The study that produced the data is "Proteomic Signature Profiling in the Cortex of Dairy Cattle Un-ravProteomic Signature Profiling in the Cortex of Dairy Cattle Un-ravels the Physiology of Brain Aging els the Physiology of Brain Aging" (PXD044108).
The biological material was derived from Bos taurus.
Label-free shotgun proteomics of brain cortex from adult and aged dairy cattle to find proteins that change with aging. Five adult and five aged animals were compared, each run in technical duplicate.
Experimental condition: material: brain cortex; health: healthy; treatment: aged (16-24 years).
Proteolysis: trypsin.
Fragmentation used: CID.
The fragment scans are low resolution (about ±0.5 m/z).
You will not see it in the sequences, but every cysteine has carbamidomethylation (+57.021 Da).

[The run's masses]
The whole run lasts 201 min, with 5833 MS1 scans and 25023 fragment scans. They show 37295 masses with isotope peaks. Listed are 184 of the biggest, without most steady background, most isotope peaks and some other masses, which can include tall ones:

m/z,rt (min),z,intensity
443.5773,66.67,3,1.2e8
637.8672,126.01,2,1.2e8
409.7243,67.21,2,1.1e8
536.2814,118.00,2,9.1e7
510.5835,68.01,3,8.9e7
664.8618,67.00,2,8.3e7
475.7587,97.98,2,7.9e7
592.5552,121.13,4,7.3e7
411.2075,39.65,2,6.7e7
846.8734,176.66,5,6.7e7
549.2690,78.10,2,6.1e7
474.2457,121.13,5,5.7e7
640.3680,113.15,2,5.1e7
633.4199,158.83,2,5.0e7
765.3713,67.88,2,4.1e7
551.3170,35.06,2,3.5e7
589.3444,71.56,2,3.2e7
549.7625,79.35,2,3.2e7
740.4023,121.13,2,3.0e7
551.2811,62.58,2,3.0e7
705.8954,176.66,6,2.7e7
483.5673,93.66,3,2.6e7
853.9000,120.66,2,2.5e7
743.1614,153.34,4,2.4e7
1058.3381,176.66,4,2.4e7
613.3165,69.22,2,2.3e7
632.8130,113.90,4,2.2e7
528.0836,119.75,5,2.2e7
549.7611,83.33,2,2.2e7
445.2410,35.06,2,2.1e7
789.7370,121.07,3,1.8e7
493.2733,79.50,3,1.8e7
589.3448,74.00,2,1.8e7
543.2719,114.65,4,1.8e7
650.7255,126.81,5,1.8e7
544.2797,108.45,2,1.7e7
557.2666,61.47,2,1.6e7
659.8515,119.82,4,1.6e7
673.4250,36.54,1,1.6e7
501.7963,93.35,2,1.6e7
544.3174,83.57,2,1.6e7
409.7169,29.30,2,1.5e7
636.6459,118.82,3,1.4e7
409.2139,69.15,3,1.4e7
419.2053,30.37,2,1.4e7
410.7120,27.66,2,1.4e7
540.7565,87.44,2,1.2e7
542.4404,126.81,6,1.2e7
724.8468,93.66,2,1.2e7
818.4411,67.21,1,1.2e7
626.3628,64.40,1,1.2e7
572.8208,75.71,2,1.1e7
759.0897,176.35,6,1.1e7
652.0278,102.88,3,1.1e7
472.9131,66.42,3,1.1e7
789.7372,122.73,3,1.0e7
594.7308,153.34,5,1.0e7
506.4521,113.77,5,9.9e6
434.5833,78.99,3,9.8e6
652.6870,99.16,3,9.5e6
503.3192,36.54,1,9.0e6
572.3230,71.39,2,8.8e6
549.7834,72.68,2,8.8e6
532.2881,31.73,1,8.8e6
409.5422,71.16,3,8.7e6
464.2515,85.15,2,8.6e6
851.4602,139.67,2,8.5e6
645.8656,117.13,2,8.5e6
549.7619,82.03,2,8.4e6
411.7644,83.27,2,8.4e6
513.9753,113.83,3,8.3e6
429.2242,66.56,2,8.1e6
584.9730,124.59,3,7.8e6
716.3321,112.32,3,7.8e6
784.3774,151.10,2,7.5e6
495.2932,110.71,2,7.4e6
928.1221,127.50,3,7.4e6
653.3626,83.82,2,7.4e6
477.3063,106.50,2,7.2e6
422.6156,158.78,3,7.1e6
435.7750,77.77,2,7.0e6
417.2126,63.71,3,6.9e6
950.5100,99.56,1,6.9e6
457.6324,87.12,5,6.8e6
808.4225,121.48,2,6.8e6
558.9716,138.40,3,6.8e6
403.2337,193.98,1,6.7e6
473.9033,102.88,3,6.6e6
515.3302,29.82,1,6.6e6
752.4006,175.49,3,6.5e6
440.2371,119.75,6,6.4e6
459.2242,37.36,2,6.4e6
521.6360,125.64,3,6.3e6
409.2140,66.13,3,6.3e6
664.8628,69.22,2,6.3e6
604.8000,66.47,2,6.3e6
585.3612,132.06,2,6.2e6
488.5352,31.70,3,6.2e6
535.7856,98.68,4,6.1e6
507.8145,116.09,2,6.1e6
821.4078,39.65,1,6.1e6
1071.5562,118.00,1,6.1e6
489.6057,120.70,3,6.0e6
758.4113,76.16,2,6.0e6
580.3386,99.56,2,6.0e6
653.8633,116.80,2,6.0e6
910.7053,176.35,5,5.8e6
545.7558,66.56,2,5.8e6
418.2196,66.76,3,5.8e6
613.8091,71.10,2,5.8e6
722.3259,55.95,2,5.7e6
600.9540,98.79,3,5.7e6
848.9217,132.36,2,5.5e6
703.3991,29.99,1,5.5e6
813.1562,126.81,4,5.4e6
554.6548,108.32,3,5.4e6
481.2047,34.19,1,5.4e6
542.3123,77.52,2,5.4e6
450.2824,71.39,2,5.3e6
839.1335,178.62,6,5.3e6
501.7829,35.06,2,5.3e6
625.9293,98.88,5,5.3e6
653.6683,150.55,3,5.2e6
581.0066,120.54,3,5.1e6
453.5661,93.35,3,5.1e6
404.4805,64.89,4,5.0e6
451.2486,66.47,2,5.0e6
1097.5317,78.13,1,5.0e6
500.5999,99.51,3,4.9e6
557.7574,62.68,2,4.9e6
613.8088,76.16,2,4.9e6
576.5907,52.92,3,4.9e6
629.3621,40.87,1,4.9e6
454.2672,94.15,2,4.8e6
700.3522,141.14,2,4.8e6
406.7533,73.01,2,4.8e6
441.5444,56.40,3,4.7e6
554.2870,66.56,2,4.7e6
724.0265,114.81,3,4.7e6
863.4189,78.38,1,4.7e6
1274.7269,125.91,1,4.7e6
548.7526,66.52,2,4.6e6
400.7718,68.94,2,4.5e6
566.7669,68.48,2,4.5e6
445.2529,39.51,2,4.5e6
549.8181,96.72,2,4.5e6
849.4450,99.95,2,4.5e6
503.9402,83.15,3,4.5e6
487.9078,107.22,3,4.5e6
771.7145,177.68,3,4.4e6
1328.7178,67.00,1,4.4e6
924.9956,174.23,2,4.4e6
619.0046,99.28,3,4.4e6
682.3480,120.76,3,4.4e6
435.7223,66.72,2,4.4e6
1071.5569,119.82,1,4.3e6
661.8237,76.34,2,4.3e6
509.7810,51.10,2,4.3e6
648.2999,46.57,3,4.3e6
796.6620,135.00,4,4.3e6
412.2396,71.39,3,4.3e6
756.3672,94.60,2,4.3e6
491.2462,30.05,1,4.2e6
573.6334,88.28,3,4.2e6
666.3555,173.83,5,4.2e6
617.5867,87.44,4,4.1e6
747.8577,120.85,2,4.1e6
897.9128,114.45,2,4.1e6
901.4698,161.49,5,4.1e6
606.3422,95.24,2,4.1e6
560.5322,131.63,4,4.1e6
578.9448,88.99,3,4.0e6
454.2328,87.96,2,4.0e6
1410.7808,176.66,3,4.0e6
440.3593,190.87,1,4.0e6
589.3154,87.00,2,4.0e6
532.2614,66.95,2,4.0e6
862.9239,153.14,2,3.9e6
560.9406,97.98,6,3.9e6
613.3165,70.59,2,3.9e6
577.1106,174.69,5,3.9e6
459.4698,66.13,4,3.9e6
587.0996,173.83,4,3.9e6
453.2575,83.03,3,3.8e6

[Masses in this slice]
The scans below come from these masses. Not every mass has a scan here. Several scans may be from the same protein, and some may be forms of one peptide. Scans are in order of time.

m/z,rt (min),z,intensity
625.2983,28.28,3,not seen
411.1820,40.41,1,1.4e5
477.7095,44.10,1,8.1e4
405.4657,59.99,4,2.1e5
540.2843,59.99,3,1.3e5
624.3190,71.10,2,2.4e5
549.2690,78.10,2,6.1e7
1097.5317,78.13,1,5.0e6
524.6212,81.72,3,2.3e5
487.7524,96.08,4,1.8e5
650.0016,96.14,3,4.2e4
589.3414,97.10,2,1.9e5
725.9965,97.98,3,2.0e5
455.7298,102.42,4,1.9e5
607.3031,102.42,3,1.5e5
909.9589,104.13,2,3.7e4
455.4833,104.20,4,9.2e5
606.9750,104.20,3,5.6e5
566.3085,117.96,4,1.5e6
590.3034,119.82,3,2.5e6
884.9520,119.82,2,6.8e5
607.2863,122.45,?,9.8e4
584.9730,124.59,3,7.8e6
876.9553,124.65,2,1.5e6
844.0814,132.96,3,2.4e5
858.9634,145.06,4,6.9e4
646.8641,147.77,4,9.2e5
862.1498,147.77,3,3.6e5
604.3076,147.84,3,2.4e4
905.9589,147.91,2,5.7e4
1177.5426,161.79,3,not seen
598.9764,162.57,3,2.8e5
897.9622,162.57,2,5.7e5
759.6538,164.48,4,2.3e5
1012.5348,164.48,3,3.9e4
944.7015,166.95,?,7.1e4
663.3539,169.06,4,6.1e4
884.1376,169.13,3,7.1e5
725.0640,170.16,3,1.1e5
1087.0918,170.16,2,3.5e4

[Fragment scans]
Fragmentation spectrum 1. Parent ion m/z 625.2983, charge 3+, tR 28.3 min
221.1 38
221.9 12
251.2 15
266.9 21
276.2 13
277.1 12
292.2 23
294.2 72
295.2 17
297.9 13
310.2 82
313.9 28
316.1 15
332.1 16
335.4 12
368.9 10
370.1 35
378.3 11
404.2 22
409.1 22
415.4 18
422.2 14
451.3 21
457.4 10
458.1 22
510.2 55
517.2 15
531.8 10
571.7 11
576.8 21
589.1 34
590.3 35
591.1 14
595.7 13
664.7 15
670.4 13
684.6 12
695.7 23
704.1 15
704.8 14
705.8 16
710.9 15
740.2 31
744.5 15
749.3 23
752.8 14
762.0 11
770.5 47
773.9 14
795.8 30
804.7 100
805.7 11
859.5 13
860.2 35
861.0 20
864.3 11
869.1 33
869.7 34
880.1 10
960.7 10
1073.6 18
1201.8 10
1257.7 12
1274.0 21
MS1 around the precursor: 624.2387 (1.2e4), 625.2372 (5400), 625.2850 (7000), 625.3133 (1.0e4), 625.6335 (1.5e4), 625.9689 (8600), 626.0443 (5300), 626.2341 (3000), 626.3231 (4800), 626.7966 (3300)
Matched peaks:
335.4 y3 +TSK
740.2 y14^2+
804.7 y15^2+ +E
869.1 y16^2+ +E
458.1 b8^2+
664.7 b12^2+
770.5 b14^2+ +PN[+0.9840]
864.3 b16^2+ +TS
576.8 b16^3+
Peptide matches:
* HEEAPGHRPTTNPN[+0.9840]TSK (tentative)
* HEEAPGHRPTTN[+0.9840]PNTSK (tentative)
Positional isomers that this scan does not fully resolve.
Protein: Cysteine and glycine-rich protein 1 (CSRP1, Q3MHY1)

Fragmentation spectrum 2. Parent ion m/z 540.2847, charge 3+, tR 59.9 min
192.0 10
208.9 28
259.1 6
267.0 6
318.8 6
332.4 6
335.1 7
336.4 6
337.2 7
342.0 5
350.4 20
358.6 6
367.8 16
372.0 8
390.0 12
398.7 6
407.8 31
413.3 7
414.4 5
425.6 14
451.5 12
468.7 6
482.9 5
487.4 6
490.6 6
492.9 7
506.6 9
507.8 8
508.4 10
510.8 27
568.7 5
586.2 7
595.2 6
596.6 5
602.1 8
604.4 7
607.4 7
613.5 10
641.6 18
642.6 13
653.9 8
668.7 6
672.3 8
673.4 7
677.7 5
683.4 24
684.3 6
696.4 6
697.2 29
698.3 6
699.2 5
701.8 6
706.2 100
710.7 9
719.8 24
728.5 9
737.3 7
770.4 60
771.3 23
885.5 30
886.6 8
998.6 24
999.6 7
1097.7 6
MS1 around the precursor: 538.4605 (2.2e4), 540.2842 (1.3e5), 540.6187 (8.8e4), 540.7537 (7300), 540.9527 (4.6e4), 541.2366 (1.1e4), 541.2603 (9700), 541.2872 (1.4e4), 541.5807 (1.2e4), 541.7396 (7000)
Matched peaks:
683.4 y6
770.4 y7 +S
885.5 y8 +D
998.6 y9 +L
1097.7 y10 +V
613.5 y11^2+ +K
677.7 y12^2+ +K
706.2 y13^2+ +G
208.9 b2 +AH
367.8 b7^2+
425.6 b8^2+ +D
586.2 b11^2+ +SFS
684.3 y6 isotope
771.3 y7 isotope
886.6 y8 isotope
999.6 y9 isotope
Peptide matches:
* AHGKKVLDSFSNGMK (confident)
Protein: Hemoglobin subunit beta (HBB, P02070) (or a close relative)

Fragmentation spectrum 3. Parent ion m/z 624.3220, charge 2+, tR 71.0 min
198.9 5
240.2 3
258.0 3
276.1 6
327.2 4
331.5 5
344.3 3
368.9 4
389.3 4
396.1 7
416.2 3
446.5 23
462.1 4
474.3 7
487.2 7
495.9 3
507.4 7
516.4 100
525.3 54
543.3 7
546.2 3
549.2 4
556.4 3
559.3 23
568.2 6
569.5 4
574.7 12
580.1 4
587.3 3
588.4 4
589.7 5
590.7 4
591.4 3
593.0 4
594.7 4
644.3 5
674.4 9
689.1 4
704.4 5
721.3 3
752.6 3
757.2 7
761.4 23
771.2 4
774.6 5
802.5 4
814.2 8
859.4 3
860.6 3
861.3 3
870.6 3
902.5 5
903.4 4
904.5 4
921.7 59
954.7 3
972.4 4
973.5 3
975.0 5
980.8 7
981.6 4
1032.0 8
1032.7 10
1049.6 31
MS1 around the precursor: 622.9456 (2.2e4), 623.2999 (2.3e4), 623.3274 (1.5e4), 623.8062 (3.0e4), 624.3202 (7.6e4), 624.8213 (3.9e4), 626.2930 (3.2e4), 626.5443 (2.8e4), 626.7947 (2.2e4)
Matched peaks:
276.1 y2 +EK
389.3 y3 +L
446.5 y4 +G
559.3 y5 +L
674.4 y6 +D
761.4 y7 +S
921.7 y8 +C
1049.6 y9 +Q
525.3 y9^2+
574.7 y10^2+ +V
327.2 b3 +VVQ
487.2 b4 +C
802.5 b7 +SDL
859.4 b8 +G
516.4 y9-18^2+
556.4 b5-18
954.7 b9-18
Peptide matches:
* VVQCSDLGLEK (confident)
Protein: Decorin (DCN, P21793)

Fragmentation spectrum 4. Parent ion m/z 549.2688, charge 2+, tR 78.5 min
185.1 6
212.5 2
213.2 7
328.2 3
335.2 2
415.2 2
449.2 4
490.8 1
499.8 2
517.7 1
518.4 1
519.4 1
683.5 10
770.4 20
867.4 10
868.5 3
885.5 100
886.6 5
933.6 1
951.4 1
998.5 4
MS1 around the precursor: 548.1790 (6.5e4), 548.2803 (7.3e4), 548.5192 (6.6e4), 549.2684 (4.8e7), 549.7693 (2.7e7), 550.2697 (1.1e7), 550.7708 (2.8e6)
Compared with scan 2, the neutral mass is about 521.31 Da lighter. The peaks in common include that scan's y6, y7, y8 and y9.
Matched peaks:
335.2 y3 +GMK
449.2 y4 +N
683.5 y6 +FS
770.4 y7 +S
885.5 y8 +D
998.5 y9 +L
213.2 b2 +VL
328.2 b3 +D
415.2 b4 +S
951.4 b9
867.4 y8-18
185.1 a2
868.5 y8-18 isotope
886.6 y8 isotope
Peptide matches:
* VLDSFSNGMK (confident)
Protein: Hemoglobin subunit beta (HBB, P02070) (or a close relative)

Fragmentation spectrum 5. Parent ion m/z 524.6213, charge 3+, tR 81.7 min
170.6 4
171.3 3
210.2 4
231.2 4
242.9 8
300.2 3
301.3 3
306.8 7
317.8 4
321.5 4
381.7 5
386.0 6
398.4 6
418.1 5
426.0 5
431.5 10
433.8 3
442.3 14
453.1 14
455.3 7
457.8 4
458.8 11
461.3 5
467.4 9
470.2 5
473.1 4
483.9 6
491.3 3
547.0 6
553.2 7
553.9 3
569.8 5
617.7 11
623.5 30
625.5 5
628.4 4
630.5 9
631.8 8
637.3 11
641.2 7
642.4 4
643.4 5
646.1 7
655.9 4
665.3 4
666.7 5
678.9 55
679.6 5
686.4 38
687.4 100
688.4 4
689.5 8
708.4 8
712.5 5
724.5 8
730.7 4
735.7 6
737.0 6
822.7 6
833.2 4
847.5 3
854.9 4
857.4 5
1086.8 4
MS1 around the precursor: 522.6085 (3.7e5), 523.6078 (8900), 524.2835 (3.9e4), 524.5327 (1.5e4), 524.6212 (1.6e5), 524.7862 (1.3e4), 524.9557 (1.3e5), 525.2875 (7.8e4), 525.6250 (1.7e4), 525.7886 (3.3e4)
Matched peaks:
386.0 y7^2+
442.3 y8^2+ +L
623.5 y11^2+ +CSD
687.4 y12^2+ +Q
458.8 y12^3+
737.0 y13^2+ +V
689.5 b6
470.2 b4-17
Peptide matches:
* VVQCSDLGLEKVPK (leaning)
Protein: Decorin (DCN, P21793), if the peptide is right

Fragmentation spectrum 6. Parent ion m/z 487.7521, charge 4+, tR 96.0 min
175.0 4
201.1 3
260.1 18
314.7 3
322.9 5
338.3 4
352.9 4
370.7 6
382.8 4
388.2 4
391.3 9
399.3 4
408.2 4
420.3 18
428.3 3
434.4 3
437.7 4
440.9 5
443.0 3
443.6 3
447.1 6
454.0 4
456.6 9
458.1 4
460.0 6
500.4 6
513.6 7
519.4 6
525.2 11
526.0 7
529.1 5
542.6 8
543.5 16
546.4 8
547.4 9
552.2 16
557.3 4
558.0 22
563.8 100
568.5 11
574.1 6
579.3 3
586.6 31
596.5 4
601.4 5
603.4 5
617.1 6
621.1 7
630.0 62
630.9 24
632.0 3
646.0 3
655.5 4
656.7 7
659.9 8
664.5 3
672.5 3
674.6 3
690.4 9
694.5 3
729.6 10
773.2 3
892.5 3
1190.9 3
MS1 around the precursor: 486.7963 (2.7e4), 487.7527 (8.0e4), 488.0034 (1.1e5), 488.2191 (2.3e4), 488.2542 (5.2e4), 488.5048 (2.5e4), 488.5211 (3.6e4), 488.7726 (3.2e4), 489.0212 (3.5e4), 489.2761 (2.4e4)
Matched peaks:
260.1 y2 +LK
603.4 y5 +LDD
500.4 y8^2+ +MKH
529.1 y9^2+ +G
586.6 y10^2+ +N[+0.9840]
391.3 y10^3+
630.0 y11^2+ +S
420.3 y11^3+
456.6 b4
543.5 b5 +S
690.4 b6 +F
892.5 b8 +SN[+0.9840]
563.8 b15^3+
568.5 y15-18^3+
672.5 b6-18
Peptide matches:
* KVLDSFSN[+0.9840]GMKHLDDLK (confident)
Protein: Hemoglobin subunit beta (HBB, P02070) (or a close relative)

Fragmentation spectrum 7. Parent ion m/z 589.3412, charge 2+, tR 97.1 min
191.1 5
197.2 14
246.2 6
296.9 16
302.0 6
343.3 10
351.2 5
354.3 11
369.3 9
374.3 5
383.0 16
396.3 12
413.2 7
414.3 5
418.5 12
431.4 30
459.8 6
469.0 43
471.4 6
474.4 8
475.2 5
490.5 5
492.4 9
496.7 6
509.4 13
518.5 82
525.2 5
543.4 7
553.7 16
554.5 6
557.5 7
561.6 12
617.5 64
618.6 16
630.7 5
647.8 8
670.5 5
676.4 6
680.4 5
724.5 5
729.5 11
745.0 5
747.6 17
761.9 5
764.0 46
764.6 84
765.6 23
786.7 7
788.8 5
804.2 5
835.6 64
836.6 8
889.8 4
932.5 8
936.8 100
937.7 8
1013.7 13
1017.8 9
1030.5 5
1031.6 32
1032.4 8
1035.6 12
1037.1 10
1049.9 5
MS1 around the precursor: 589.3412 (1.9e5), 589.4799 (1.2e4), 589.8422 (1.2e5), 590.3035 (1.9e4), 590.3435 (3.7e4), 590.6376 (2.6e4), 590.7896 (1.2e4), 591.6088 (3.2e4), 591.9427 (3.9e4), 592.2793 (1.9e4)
Matched peaks:
246.2 y2 +VK
374.3 y3 +K
431.4 y4 +G
617.5 y5 +W
764.6 y6 +F
383.0 y6^2+
835.6 y7 +A
418.5 y7^2+
936.8 y8 +T
469.0 y8^2+
1035.6 y9 +V
518.5 y9^2+
343.3 b4
561.6 b6 +AF
747.6 b7 +W
932.5 b9 +GK
1031.6 b10 +V
1017.8 y9-18
396.3 b5-18
543.4 b6-18
729.5 b7-18
1013.7 b10-18
618.6 y5 isotope
765.6 y6 isotope
836.6 y7 isotope
937.7 y8 isotope
Peptide matches:
* AAVTAFWGKVK (confident)
Protein: Hemoglobin subunit beta (HBB, P02070) (or a close relative)

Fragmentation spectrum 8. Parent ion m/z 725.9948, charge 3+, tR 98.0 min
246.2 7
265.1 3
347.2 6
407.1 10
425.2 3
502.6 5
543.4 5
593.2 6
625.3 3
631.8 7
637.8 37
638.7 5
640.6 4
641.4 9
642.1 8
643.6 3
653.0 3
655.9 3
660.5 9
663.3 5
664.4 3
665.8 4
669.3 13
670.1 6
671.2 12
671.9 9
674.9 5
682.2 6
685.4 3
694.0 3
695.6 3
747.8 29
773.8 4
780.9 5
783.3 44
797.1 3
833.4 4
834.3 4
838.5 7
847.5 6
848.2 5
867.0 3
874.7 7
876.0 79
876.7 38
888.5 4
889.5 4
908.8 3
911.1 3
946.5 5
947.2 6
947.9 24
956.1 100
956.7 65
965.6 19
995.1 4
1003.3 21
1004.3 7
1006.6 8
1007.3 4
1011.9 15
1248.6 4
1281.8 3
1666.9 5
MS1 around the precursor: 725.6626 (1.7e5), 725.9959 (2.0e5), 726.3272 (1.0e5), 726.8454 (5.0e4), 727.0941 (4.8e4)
Matched peaks:
246.2 y2 +VK
660.5 y5 +WLD
1003.3 y8 +KSQ
1281.8 y10 +YD
641.4 y10^2+
747.8 y12^2+ +PD
783.3 y13^2+ +A
847.5 y14^2+ +E
876.0 y15^2+ +G
956.1 y16^2+ +C
637.8 y16^3+
1006.6 y17^2+ +T
265.1 b2 +YT
425.2 b3 +C
682.2 b6 +GEA
965.6 b16^2+
838.5 y14-18^2+
867.0 y15-18^2+
407.1 b3-18
593.2 b5-18
685.4 b12-18^2+
1004.3 y8 isotope
Peptide matches:
* YTCGEAPDYDKSQWLDVK isolated at M+1 (fairly confident)
Protein: Glutathione S-transferase (GSTM3, Q2KIV8)

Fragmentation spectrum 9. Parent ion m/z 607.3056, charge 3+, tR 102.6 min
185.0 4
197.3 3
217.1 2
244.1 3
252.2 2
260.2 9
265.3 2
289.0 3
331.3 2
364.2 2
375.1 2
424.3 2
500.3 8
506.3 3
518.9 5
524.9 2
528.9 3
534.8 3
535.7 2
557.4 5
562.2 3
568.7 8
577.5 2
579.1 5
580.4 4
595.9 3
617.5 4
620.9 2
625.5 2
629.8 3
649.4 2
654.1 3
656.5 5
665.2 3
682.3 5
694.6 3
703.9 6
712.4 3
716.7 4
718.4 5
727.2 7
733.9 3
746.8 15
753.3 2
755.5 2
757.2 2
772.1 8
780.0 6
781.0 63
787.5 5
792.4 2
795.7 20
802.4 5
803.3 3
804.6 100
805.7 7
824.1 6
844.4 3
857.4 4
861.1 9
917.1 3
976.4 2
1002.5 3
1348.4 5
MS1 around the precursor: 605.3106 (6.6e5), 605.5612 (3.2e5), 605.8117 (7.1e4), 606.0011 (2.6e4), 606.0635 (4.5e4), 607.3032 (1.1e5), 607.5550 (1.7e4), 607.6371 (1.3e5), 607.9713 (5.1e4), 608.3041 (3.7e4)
Against scan 6, the neutral mass is about 128.08 Da lighter. Shared peaks include that scan's y2, y8^2+, y9^2+ and y11^2+. Shifted by that mass: scan 6's b6 to 562.2 (b5 here).
Matched peaks:
260.2 y2 +LK
375.1 y3 +D
500.3 y8^2+
528.9 y9^2+ +G
629.8 y11^2+ +SN[+0.9840]
746.8 y13^2+ +SF
804.6 y14^2+ +D
861.1 y15^2+ +L
562.2 b5
649.4 b6 +S
781.0 b14^2+
772.1 b14-18^2+
795.7 y14-18^2+ or y14-17^2+
Peptide matches:
* VLDSFSN[+0.9840]GMKHLDDLK (fairly confident)
Protein: Hemoglobin subunit beta (HBB, P02070) (or a close relative)

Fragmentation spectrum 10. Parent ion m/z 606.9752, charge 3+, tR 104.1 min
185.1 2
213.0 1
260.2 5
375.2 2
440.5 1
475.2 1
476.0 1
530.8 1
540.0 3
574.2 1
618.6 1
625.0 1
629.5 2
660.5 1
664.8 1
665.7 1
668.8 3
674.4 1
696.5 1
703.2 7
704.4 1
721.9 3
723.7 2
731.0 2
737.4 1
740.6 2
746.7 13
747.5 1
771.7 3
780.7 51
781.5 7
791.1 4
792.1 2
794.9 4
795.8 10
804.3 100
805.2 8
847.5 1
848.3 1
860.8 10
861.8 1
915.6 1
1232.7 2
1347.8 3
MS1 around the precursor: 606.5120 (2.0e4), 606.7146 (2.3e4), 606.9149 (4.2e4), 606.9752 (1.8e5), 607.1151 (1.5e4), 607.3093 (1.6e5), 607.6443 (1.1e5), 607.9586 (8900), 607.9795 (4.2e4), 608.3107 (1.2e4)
Compared with scan 9, this peptide measures about 0.99 Da lighter. Shared peaks include scan 9's b14^2+, y2, y13^2+, y14^2+ and y15^2+.
Matched peaks:
260.2 y2 +LK
740.6 y6
703.2 y12^2+
746.7 y13^2+ +S
804.3 y14^2+ +D
860.8 y15^2+ +L
780.7 b14^2+
794.9 y14-18^2+
795.8 y14-17^2+
Peptide matches:
* VLDSFSNGMKHLDDLK (confident)
Protein: Hemoglobin subunit beta (HBB, P02070) (or a close relative)

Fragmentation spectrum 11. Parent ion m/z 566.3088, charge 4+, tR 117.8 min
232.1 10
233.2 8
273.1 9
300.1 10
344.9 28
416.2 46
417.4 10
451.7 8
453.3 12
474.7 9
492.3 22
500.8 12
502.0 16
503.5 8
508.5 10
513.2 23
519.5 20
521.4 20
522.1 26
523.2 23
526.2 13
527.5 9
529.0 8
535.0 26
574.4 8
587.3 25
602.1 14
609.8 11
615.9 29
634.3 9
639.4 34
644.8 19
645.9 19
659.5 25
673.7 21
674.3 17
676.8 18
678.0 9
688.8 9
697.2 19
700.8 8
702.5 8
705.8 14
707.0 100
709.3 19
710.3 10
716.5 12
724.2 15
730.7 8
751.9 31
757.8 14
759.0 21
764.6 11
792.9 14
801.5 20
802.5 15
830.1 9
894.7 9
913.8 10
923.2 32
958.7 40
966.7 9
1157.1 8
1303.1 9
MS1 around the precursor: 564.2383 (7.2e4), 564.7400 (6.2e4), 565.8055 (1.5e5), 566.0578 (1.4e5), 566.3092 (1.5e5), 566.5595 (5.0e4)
Matched peaks:
232.1 y2 +GR
416.2 y4 +AL
273.1 y5^2+ +E
602.1 y6 +G
659.5 y7 +G
757.8 y15^2+
707.0 y20^3+
730.7 y21^3+ +A
751.9 b14^2+
801.5 b15^2+ +V
830.1 b16^2+ +G
923.2 b18^2+ +GE
958.7 b19^2+ +A
639.4 b19^3+
417.4 y4 isotope
Peptide matches:
* AAVTAFWGKVKVDEVGGEALGR isolated at M+2 (confident)
Protein: Hemoglobin subunit beta (HBB, P02070) (or a close relative)

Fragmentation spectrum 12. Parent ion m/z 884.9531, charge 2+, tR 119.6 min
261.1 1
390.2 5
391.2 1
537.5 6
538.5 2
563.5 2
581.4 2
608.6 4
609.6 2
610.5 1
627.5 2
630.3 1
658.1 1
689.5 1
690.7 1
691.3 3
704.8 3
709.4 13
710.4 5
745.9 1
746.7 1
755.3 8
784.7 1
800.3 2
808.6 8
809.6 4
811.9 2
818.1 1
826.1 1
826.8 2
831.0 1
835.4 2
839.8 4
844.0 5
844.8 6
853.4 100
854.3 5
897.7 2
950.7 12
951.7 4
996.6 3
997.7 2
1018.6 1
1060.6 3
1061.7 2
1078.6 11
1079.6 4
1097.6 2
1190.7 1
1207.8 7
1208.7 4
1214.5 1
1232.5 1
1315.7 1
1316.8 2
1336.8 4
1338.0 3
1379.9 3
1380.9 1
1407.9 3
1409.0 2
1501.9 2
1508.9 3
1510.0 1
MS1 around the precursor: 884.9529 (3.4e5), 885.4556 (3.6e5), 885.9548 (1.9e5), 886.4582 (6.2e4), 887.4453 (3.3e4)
Matched peaks:
390.2 y3 +WGK
537.5 y4 +F
608.6 y5 +A
709.4 y6 +T
808.6 y7 +V
950.7 y9 +AA
1078.6 y10 +K
1207.8 y11 +E
1336.8 y12 +E
1407.9 y13 +A
704.8 y13^2+
1508.9 y14 +T
755.3 y14^2+
691.3 b6
1379.9 b13
391.2 y3 isotope
538.5 y4 isotope
710.4 y6 isotope
809.6 y7 isotope
951.7 y9 isotope
1079.6 y10 isotope
1208.7 y11 isotope
1338.0 y12 isotope
1380.9 b13 isotope
1409.0 y13 isotope
1510.0 y14 isotope
Peptide matches:
* M[+15.9949]LTAEEKAAVTAFWGK (confident)
Protein: Hemoglobin subunit beta (HBB, P02070) (or a close relative)

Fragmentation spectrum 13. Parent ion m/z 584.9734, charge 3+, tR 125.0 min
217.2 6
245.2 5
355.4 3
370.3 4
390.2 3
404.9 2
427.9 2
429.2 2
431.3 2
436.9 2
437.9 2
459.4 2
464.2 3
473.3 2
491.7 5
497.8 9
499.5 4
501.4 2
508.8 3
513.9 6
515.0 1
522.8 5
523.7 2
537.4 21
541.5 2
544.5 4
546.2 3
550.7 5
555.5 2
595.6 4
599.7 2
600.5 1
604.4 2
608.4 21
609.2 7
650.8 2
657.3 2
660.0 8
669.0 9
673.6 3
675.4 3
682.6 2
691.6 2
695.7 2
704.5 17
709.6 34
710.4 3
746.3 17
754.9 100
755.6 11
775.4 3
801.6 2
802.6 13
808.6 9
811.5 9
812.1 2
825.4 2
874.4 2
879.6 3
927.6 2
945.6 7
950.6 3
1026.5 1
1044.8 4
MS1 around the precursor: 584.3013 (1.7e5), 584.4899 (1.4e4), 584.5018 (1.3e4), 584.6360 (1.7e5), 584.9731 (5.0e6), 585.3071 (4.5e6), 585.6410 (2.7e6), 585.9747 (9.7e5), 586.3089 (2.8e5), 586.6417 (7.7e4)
Relative to scan 12, this peptide measures about 15.99 Da lighter. Shared peaks include that scan's y4, y5, y6, y7, y9, y13^2+ and y14^2+. Moved by the same mass: scan 12's b6 to 675.4.
Matched peaks:
537.4 y4
608.4 y5 +A
709.6 y6 +T
355.4 y6^2+
808.6 y7 +V
404.9 y7^2+
879.6 y8 +A
950.6 y9 +A
604.4 y11^2+ +EK
669.0 y12^2+ +E
704.5 y13^2+ +A
754.9 y14^2+ +T
811.5 y15^2+ +L
245.2 b2 +ML
675.4 b6
945.6 b9 +KAA
473.3 b9^2+
1044.8 b10 +V
522.8 b10^2+
746.3 y14-18^2+
497.8 y14-18^3+
802.6 y15-18^2+
513.9 b10-18^2+
217.2 a2
710.4 y6 isotope
Peptide matches:
* MLTAEEKAAVTAFWGK (confident)
Protein: Hemoglobin subunit beta (HBB, P02070) (or a close relative)

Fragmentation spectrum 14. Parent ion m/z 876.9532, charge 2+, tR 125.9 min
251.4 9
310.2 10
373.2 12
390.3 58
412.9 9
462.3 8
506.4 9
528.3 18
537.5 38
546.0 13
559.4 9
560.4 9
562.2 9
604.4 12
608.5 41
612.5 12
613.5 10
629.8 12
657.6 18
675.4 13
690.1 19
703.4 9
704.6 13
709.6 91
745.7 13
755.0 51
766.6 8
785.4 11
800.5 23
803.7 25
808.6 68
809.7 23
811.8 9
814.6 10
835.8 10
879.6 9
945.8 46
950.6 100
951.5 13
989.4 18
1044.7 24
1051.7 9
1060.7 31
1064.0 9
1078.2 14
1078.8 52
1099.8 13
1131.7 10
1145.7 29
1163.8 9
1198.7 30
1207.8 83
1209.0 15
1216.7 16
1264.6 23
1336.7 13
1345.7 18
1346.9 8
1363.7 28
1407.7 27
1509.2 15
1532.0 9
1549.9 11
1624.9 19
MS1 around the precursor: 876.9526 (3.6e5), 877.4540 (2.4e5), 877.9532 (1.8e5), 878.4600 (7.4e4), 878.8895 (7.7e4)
The same neutral mass as scan 13, at another charge. Recurring here: scan 13's y6, y7, y8, y9, y11^2+, y13^2+, y14^2+ and y15^2+.
Matched peaks:
390.3 y3 +WGK
537.5 y4 +F
608.5 y5 +A
709.6 y6 +T
808.6 y7 +V
879.6 y8 +A
950.6 y9 +A
1078.8 y10 +K
1207.8 y11 +E
604.4 y11^2+
1336.7 y12 +E
1407.7 y13 +A
704.6 y13^2+
755.0 y14^2+ +T
811.8 y15^2+ +L
675.4 b6
803.7 b7 +K
945.8 b9 +AA
1044.7 b10 +V
1145.7 b11 +T
1216.7 b12 +A
1363.7 b13 +F
1549.9 b14 +W
528.3 b5-18
657.6 b6-18
785.4 b7-18
1198.7 b12-18
1345.7 b13-18
1532.0 b14-18
809.7 y7 isotope
951.5 y9 isotope
Peptide matches:
* MLTAEEKAAVTAFWGK (confident)
Protein: Hemoglobin subunit beta (HBB, P02070) (or a close relative)

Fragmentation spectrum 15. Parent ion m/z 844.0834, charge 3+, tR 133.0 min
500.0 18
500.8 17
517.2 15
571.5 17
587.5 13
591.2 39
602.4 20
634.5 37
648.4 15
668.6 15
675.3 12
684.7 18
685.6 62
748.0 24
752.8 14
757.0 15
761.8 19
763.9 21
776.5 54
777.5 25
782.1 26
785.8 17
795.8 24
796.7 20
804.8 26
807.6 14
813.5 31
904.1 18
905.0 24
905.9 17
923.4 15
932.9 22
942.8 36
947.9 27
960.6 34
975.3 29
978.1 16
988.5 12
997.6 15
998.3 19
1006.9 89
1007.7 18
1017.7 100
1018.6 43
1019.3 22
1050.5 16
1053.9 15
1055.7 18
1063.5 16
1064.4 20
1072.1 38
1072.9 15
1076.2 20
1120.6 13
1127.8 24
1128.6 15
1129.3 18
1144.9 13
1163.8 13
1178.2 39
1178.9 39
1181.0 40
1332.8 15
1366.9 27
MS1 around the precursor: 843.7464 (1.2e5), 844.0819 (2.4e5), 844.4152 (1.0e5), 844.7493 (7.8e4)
Matched peaks: -
Peptide matches: none found

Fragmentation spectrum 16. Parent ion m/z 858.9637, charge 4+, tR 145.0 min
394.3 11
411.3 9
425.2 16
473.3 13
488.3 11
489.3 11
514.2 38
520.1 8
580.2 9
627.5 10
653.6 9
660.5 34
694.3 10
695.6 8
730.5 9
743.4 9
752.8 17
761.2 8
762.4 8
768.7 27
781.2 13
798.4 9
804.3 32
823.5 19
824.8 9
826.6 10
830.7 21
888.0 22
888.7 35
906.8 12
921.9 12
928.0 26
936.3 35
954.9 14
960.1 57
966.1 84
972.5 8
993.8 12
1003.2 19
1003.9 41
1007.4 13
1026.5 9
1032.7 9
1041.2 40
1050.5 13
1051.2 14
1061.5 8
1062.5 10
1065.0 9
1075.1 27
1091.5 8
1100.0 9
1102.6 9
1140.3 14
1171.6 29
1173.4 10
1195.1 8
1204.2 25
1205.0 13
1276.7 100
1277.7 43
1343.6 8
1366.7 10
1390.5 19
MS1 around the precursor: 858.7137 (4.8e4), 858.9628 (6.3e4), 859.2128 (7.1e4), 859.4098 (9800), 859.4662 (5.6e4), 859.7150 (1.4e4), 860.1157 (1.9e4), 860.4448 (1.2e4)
Matched peaks:
488.3 y5
730.5 y7 +LE
1026.5 y10 +PQA
514.2 y10^2+
804.3 y15^2+
936.3 y17^2+ +YT
1050.5 y19^2+ +LD
1171.6 y21^2+ +LE
1276.7 y23^2+ +PL
966.1 y26^3+ +NTQ
1003.9 y27^3+ +L
1041.2 y28^3+ +L
1075.1 y29^3+ +T
425.2 b4
1091.5 b10
1204.2 b21^2+
1195.1 b21-18^2+
Peptide matches:
* IPTLLNTQPLLELDYTATDR[+0.9840]HPQALEAAQAK (leaning)
* IPTLLNTQPLLELDYTATDRHPQ[+0.9840]ALEAAQAK (doubtful)
Positional isomers that this scan does not fully resolve.
Protein: Fatty acid synthase (FASN, Q71SP7), if the peptide is right

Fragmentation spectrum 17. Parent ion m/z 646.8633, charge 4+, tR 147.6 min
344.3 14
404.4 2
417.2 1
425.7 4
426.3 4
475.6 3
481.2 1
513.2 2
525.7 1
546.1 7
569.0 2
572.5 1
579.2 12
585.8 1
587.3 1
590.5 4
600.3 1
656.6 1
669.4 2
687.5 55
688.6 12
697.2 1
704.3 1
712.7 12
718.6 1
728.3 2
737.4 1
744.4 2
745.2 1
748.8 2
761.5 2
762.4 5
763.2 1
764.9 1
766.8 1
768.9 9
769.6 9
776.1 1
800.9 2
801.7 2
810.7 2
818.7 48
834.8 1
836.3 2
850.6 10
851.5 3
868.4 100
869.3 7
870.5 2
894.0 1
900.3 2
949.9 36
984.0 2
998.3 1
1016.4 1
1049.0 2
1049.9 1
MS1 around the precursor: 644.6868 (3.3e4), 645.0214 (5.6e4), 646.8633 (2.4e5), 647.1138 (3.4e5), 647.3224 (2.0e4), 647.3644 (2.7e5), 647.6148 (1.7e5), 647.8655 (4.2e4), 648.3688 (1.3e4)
Matched peaks:
404.4 y3 +TQR
590.5 y4 +W
687.5 y5 +P
344.3 y5^2+
850.6 y6 +Y
712.7 b14^2+
768.9 b15^2+ +L
818.7 b16^2+ +V
868.4 b17^2+ +V
579.2 b17^3+
949.9 b18^2+ +Y
669.4 y5-18
688.6 y5 isotope
851.5 y6 isotope
Peptide matches:
* VKVDEVGGEALGRLLVVYPWTQR (confident)
Protein: Hemoglobin subunit beta (HBB, P02070) (or a close relative)

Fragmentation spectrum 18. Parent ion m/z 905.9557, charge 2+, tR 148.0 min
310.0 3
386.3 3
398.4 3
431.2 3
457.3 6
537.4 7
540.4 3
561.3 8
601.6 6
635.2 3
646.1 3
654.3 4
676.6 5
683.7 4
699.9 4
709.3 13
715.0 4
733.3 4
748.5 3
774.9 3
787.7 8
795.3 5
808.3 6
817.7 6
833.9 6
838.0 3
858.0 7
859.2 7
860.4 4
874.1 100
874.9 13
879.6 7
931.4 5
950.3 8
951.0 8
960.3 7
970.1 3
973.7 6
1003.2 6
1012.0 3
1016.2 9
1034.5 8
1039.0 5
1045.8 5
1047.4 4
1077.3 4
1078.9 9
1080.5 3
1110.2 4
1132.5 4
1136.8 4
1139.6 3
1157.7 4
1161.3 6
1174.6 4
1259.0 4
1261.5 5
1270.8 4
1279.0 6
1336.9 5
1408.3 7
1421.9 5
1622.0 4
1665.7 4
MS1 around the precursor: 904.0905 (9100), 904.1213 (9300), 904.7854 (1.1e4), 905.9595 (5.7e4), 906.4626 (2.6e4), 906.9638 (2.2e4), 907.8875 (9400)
Against scan 12, this peptide measures about 42.01 Da heavier. Shared peaks include scan 12's y4, y6, y7 and y10. Shifted by that mass: that scan's b6 to 733.3, b13 to 1421.9.
Matched peaks:
537.4 y4
709.3 y6 +TA
808.3 y7 +V
879.6 y8 +A
1078.9 y10 +KA
1622.0 y15
733.3 b6
1421.9 b13
386.3 b3-18
457.3 b4-18
Peptide matches:
* [+42.0106]-M[+15.9949]LTAEEKAAVTAFWGK (confident)
Protein: Hemoglobin subunit beta (HBB, P02070) (or a close relative)

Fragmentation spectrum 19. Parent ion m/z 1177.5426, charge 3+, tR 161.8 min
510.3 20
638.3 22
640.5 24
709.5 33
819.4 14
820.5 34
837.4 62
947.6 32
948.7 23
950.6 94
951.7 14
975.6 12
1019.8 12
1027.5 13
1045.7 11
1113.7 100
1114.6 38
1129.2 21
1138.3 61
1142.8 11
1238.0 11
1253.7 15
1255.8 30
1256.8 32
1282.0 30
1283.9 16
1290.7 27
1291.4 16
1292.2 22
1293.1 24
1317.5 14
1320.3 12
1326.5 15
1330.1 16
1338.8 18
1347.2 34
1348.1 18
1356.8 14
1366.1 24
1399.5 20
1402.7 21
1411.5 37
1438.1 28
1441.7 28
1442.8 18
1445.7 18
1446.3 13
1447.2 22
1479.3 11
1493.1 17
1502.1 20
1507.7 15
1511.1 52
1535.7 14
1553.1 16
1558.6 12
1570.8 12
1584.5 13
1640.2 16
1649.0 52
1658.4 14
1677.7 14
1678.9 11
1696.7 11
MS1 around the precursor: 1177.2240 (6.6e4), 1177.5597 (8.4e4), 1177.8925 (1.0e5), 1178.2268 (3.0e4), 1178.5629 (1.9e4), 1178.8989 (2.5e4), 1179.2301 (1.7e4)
Matched peaks:
510.3 y4
638.3 y5 +Q
709.5 y6 +A
837.4 y7 +Q
950.6 y8 +I
1113.7 y9 +Y
1255.8 y11 +AA
1441.7 y13 +DA
1570.8 y14 +E
975.6 y17^2+ +N[+0.9840]TY
1366.1 y24^2+
1446.3 y25^2+ +C
1658.4 y29^2+
640.5 b6
947.6 b8 +CF
1696.7 b15
1045.7 b18^2+ +TYE
1138.3 b20^2+ +DA
1291.4 b23^2+ +AAY
1411.5 b25^2+ +IQ
1447.2 b26^2+ +A
1511.1 b27^2+ +Q
819.4 y7-18
1338.8 b24-18^2+
1402.7 b25-18^2+
948.7 b8 isotope
951.7 y8 isotope
1114.6 y9 isotope
1442.8 y13 isotope
Peptide matches:
* KSPLTICFPEYTGSN[+0.9840]TYEDAAAYIQAQFESK (fairly confident)
Protein: Guanine nucleotide-binding protein G(o) subunit alpha (GNAO1, P08239)

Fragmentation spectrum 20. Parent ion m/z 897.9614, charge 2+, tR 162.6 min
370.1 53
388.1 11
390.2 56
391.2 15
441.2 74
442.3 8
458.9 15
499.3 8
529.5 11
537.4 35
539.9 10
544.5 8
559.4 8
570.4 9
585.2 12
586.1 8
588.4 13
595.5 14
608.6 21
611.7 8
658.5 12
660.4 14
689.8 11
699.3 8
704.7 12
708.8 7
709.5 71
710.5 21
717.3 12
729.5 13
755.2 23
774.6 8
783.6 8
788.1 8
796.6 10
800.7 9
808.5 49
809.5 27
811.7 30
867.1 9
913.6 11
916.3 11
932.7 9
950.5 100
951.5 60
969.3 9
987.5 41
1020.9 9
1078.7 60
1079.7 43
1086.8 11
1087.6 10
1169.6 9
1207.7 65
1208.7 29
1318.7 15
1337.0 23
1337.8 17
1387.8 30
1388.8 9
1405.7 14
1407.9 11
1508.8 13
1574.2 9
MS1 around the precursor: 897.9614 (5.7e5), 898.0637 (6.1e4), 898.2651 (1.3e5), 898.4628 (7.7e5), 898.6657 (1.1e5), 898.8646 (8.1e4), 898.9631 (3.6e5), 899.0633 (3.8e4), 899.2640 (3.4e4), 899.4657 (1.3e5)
Against scan 18, the neutral mass is about 15.99 Da lighter. Shared peaks include scan 18's y4, y6, y7 and y10. Moved by the same mass: scan 18's b6 to 717.3, b13 to 1405.7.
Matched peaks:
390.2 y3 +WGK
537.4 y4 +F
608.6 y5 +A
709.5 y6 +T
808.5 y7 +V
950.5 y9 +AA
1078.7 y10 +K
539.9 y10^2+
1207.7 y11 +E
1337.0 y12 +E
1407.9 y13 +A
704.7 y13^2+
1508.8 y14 +T
755.2 y14^2+
811.7 y15^2+ +L
388.1 b3 +[+42.0106]-MLT
588.4 b5 +AE
717.3 b6 +E
987.5 b9 +KAA
1086.8 b10 +V
1405.7 b13 +TAF
796.6 b14^2+ +W
1318.7 y12-18
370.1 b3-18
441.2 b4-18
570.4 b5-18
699.3 b6-18
1169.6 b11-18
1387.8 b13-18
391.2 y3 isotope
442.3 b4-18 isotope
710.5 y6 isotope
809.5 y7 isotope
951.5 y9 isotope
1079.7 y10 isotope
1087.6 b10 isotope
1208.7 y11 isotope
1337.8 y12 isotope
Peptide matches:
* [+42.0106]-MLTAEEKAAVTAFWGK (confident)
Protein: Hemoglobin subunit beta (HBB, P02070) (or a close relative)

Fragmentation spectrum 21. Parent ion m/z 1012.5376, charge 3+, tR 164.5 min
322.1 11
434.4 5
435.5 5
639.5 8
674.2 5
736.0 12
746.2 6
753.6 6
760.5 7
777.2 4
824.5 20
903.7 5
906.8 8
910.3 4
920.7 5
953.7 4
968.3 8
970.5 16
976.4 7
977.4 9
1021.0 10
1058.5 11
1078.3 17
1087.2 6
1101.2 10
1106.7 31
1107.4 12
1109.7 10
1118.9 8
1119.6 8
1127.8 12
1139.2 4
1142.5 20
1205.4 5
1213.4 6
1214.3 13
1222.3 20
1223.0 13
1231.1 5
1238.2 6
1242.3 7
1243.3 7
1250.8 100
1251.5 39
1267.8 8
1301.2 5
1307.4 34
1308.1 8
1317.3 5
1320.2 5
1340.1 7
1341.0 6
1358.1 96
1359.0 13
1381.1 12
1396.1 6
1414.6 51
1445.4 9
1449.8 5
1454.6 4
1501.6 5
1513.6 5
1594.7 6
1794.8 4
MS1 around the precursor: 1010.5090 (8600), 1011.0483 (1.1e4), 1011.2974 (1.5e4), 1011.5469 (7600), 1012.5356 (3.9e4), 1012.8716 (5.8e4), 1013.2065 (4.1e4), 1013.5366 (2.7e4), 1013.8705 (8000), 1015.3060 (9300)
Matched peaks:
1127.8 y9
906.8 y16^2+
1021.0 y18^2+ +VE
1078.3 y19^2+ +D
1106.7 y20^2+ +G
1142.5 y21^2+ +A
1222.3 y22^2+ +C
1250.8 y23^2+ +G
1307.4 y24^2+ +L
1358.1 y25^2+ +T
1414.6 y26^2+ +I
322.1 b3 +AHI
824.5 b8
1381.1 b26^2+
1445.4 b27^2+ +E
1109.7 y9-18
1213.4 y22-18^2+
1308.1 b25-18^2+
Peptide matches:
* AHITLGCAGDVEAVQTGIDLLEIVRQEK (confident)
Protein: 2',3'-cyclic-nucleotide 3'-phosphodiesterase (CNP, P06623)

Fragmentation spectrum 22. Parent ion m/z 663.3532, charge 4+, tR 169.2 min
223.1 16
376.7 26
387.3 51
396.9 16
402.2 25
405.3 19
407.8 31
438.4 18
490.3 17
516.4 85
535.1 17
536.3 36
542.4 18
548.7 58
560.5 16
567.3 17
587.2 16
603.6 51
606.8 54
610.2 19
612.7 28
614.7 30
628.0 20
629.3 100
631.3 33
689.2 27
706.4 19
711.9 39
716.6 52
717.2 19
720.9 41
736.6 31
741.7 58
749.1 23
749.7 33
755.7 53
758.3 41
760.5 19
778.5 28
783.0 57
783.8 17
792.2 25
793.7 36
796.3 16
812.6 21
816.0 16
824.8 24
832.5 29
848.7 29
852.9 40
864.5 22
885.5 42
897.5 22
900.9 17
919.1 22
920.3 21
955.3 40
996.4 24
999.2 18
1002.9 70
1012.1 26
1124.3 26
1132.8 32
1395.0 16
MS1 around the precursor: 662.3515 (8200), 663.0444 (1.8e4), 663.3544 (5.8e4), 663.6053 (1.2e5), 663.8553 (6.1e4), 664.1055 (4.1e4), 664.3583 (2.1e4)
Matched peaks:
387.3 y3 +IVR
516.4 y4 +E
629.3 y5 +L
778.5 y14^2+
885.5 y16^2+ +DV
536.3 b5
996.4 b10
548.7 b11^2+ +V
612.7 b12^2+ +E
812.6 b16^2+
897.5 b18^2+ +GI
955.3 b19^2+ +D
1132.8 b22^2+ +LLE
405.3 b4-18
Peptide matches:
* AHITLGCAGDVEAVQTGIDLLEIVR (confident)
Protein: 2',3'-cyclic-nucleotide 3'-phosphodiesterase (CNP, P06623)

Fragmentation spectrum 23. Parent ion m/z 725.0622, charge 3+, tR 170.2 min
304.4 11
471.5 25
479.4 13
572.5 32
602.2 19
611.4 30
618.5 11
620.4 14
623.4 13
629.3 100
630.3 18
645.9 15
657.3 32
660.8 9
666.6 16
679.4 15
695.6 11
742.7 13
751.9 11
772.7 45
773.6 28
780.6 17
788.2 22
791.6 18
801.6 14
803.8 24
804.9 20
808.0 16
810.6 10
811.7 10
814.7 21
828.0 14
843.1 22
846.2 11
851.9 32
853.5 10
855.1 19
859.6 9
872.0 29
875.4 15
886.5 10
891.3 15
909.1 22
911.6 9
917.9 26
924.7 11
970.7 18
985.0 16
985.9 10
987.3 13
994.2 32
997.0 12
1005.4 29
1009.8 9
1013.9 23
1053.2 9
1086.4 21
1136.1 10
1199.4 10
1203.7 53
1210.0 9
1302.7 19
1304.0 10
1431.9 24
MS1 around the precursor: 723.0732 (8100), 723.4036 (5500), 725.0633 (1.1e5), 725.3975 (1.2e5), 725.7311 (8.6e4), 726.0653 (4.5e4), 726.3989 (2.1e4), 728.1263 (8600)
Matched peaks:
471.5 y4
572.5 y5 +T
629.3 y6 +G
742.7 y7 +L
970.7 y9 +VE
657.3 y12^2+ +MIV
994.2 y18^2+
618.5 b6
1203.7 b11
1302.7 b12 +V
1431.9 b13 +E
772.7 b14^2+ +L
801.6 b15^2+ +G
851.9 b16^2+ +T
909.1 b17^2+ +N
611.4 y6-18
853.5 y8-18
843.1 b16-18^2+
630.3 y6 isotope
Peptide matches:
* SVFNGLNQMIVVELGTNPLK (fairly confident)
Protein: Decorin (DCN, P21793)

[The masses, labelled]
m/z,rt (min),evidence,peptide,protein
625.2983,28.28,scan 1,HEEAPGHRPTTNPN[+0.9840]TSK (site uncertain),CSRP1
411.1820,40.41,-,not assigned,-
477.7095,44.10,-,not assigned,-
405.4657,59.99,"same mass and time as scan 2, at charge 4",AHGKKVLDSFSNGMK,HBB (or a close relative)
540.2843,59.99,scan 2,AHGKKVLDSFSNGMK,HBB (or a close relative)
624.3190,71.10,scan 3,VVQCSDLGLEK,DCN
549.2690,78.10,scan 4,VLDSFSNGMK,HBB (or a close relative)
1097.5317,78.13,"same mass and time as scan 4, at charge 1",VLDSFSNGMK,HBB (or a close relative)
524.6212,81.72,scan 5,VVQCSDLGLEKVPK (uncertain),"DCN, if the peptide is right"
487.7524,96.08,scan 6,KVLDSFSN[+0.9840]GMKHLDDLK,HBB (or a close relative)
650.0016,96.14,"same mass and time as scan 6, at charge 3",KVLDSFSN[+0.9840]GMKHLDDLK,HBB (or a close relative)
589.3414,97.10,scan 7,AAVTAFWGKVK,HBB (or a close relative)
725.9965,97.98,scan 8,YTCGEAPDYDKSQWLDVK isolated at M+1,GSTM3
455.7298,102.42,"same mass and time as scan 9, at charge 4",VLDSFSN[+0.9840]GMKHLDDLK,HBB (or a close relative)
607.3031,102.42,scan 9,VLDSFSN[+0.9840]GMKHLDDLK,HBB (or a close relative)
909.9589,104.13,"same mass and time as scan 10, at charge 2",VLDSFSNGMKHLDDLK,HBB (or a close relative)
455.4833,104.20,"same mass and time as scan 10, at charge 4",VLDSFSNGMKHLDDLK,HBB (or a close relative)
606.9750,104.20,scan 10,VLDSFSNGMKHLDDLK,HBB (or a close relative)
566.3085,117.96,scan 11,AAVTAFWGKVKVDEVGGEALGR isolated at M+2,HBB (or a close relative)
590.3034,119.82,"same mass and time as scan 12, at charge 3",M[+15.9949]LTAEEKAAVTAFWGK,HBB (or a close relative)
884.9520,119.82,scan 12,M[+15.9949]LTAEEKAAVTAFWGK,HBB (or a close relative)
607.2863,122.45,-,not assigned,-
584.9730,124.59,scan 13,MLTAEEKAAVTAFWGK,HBB (or a close relative)
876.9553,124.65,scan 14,MLTAEEKAAVTAFWGK,HBB (or a close relative)
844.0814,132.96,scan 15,not assigned,-
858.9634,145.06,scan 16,IPTLLNTQPLLELDYTATDR[+0.9840]HPQALEAAQAK (uncertain),"FASN, if the peptide is right"
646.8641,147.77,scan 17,VKVDEVGGEALGRLLVVYPWTQR,HBB (or a close relative)
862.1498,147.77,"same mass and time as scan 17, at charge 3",VKVDEVGGEALGRLLVVYPWTQR,HBB (or a close relative)
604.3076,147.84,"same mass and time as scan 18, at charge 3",[+42.0106]-M[+15.9949]LTAEEKAAVTAFWGK,HBB (or a close relative)
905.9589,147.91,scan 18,[+42.0106]-M[+15.9949]LTAEEKAAVTAFWGK,HBB (or a close relative)
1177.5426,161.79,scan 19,KSPLTICFPEYTGSN[+0.9840]TYEDAAAYIQAQFESK,GNAO1
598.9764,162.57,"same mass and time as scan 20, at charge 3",[+42.0106]-MLTAEEKAAVTAFWGK,HBB (or a close relative)
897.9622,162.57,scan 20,[+42.0106]-MLTAEEKAAVTAFWGK,HBB (or a close relative)
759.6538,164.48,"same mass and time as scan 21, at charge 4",AHITLGCAGDVEAVQTGIDLLEIVRQEK,CNP
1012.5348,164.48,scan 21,AHITLGCAGDVEAVQTGIDLLEIVRQEK,CNP
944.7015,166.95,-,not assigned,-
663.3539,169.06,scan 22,AHITLGCAGDVEAVQTGIDLLEIVR,CNP
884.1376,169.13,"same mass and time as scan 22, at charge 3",AHITLGCAGDVEAVQTGIDLLEIVR,CNP
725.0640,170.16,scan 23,SVFNGLNQMIVVELGTNPLK,DCN
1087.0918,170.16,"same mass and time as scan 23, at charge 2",SVFNGLNQMIVVELGTNPLK,DCN

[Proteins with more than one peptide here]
- Scans 2, 4, 6, 7, 9, 10, 11, 12, 13, 14, 17, 18 and 20: 8 peptides of Hemoglobin subunit beta (HBB, P02070). These scans cover residues 1-39 and 61-81 of its 145 residues. 1 of the peptides could also come from a close relative.
- Scans 3 and 23: 2 peptides of Decorin (DCN, P21793). These scans cover residues 65-75 and 169-188 of its 360 residues. Scan 5 may belong here too.
- Scans 21 and 22: 2 peptides of 2',3'-cyclic-nucleotide 3'-phosphodiesterase (CNP, P06623). These scans cover residues 308-335 of its 400 residues.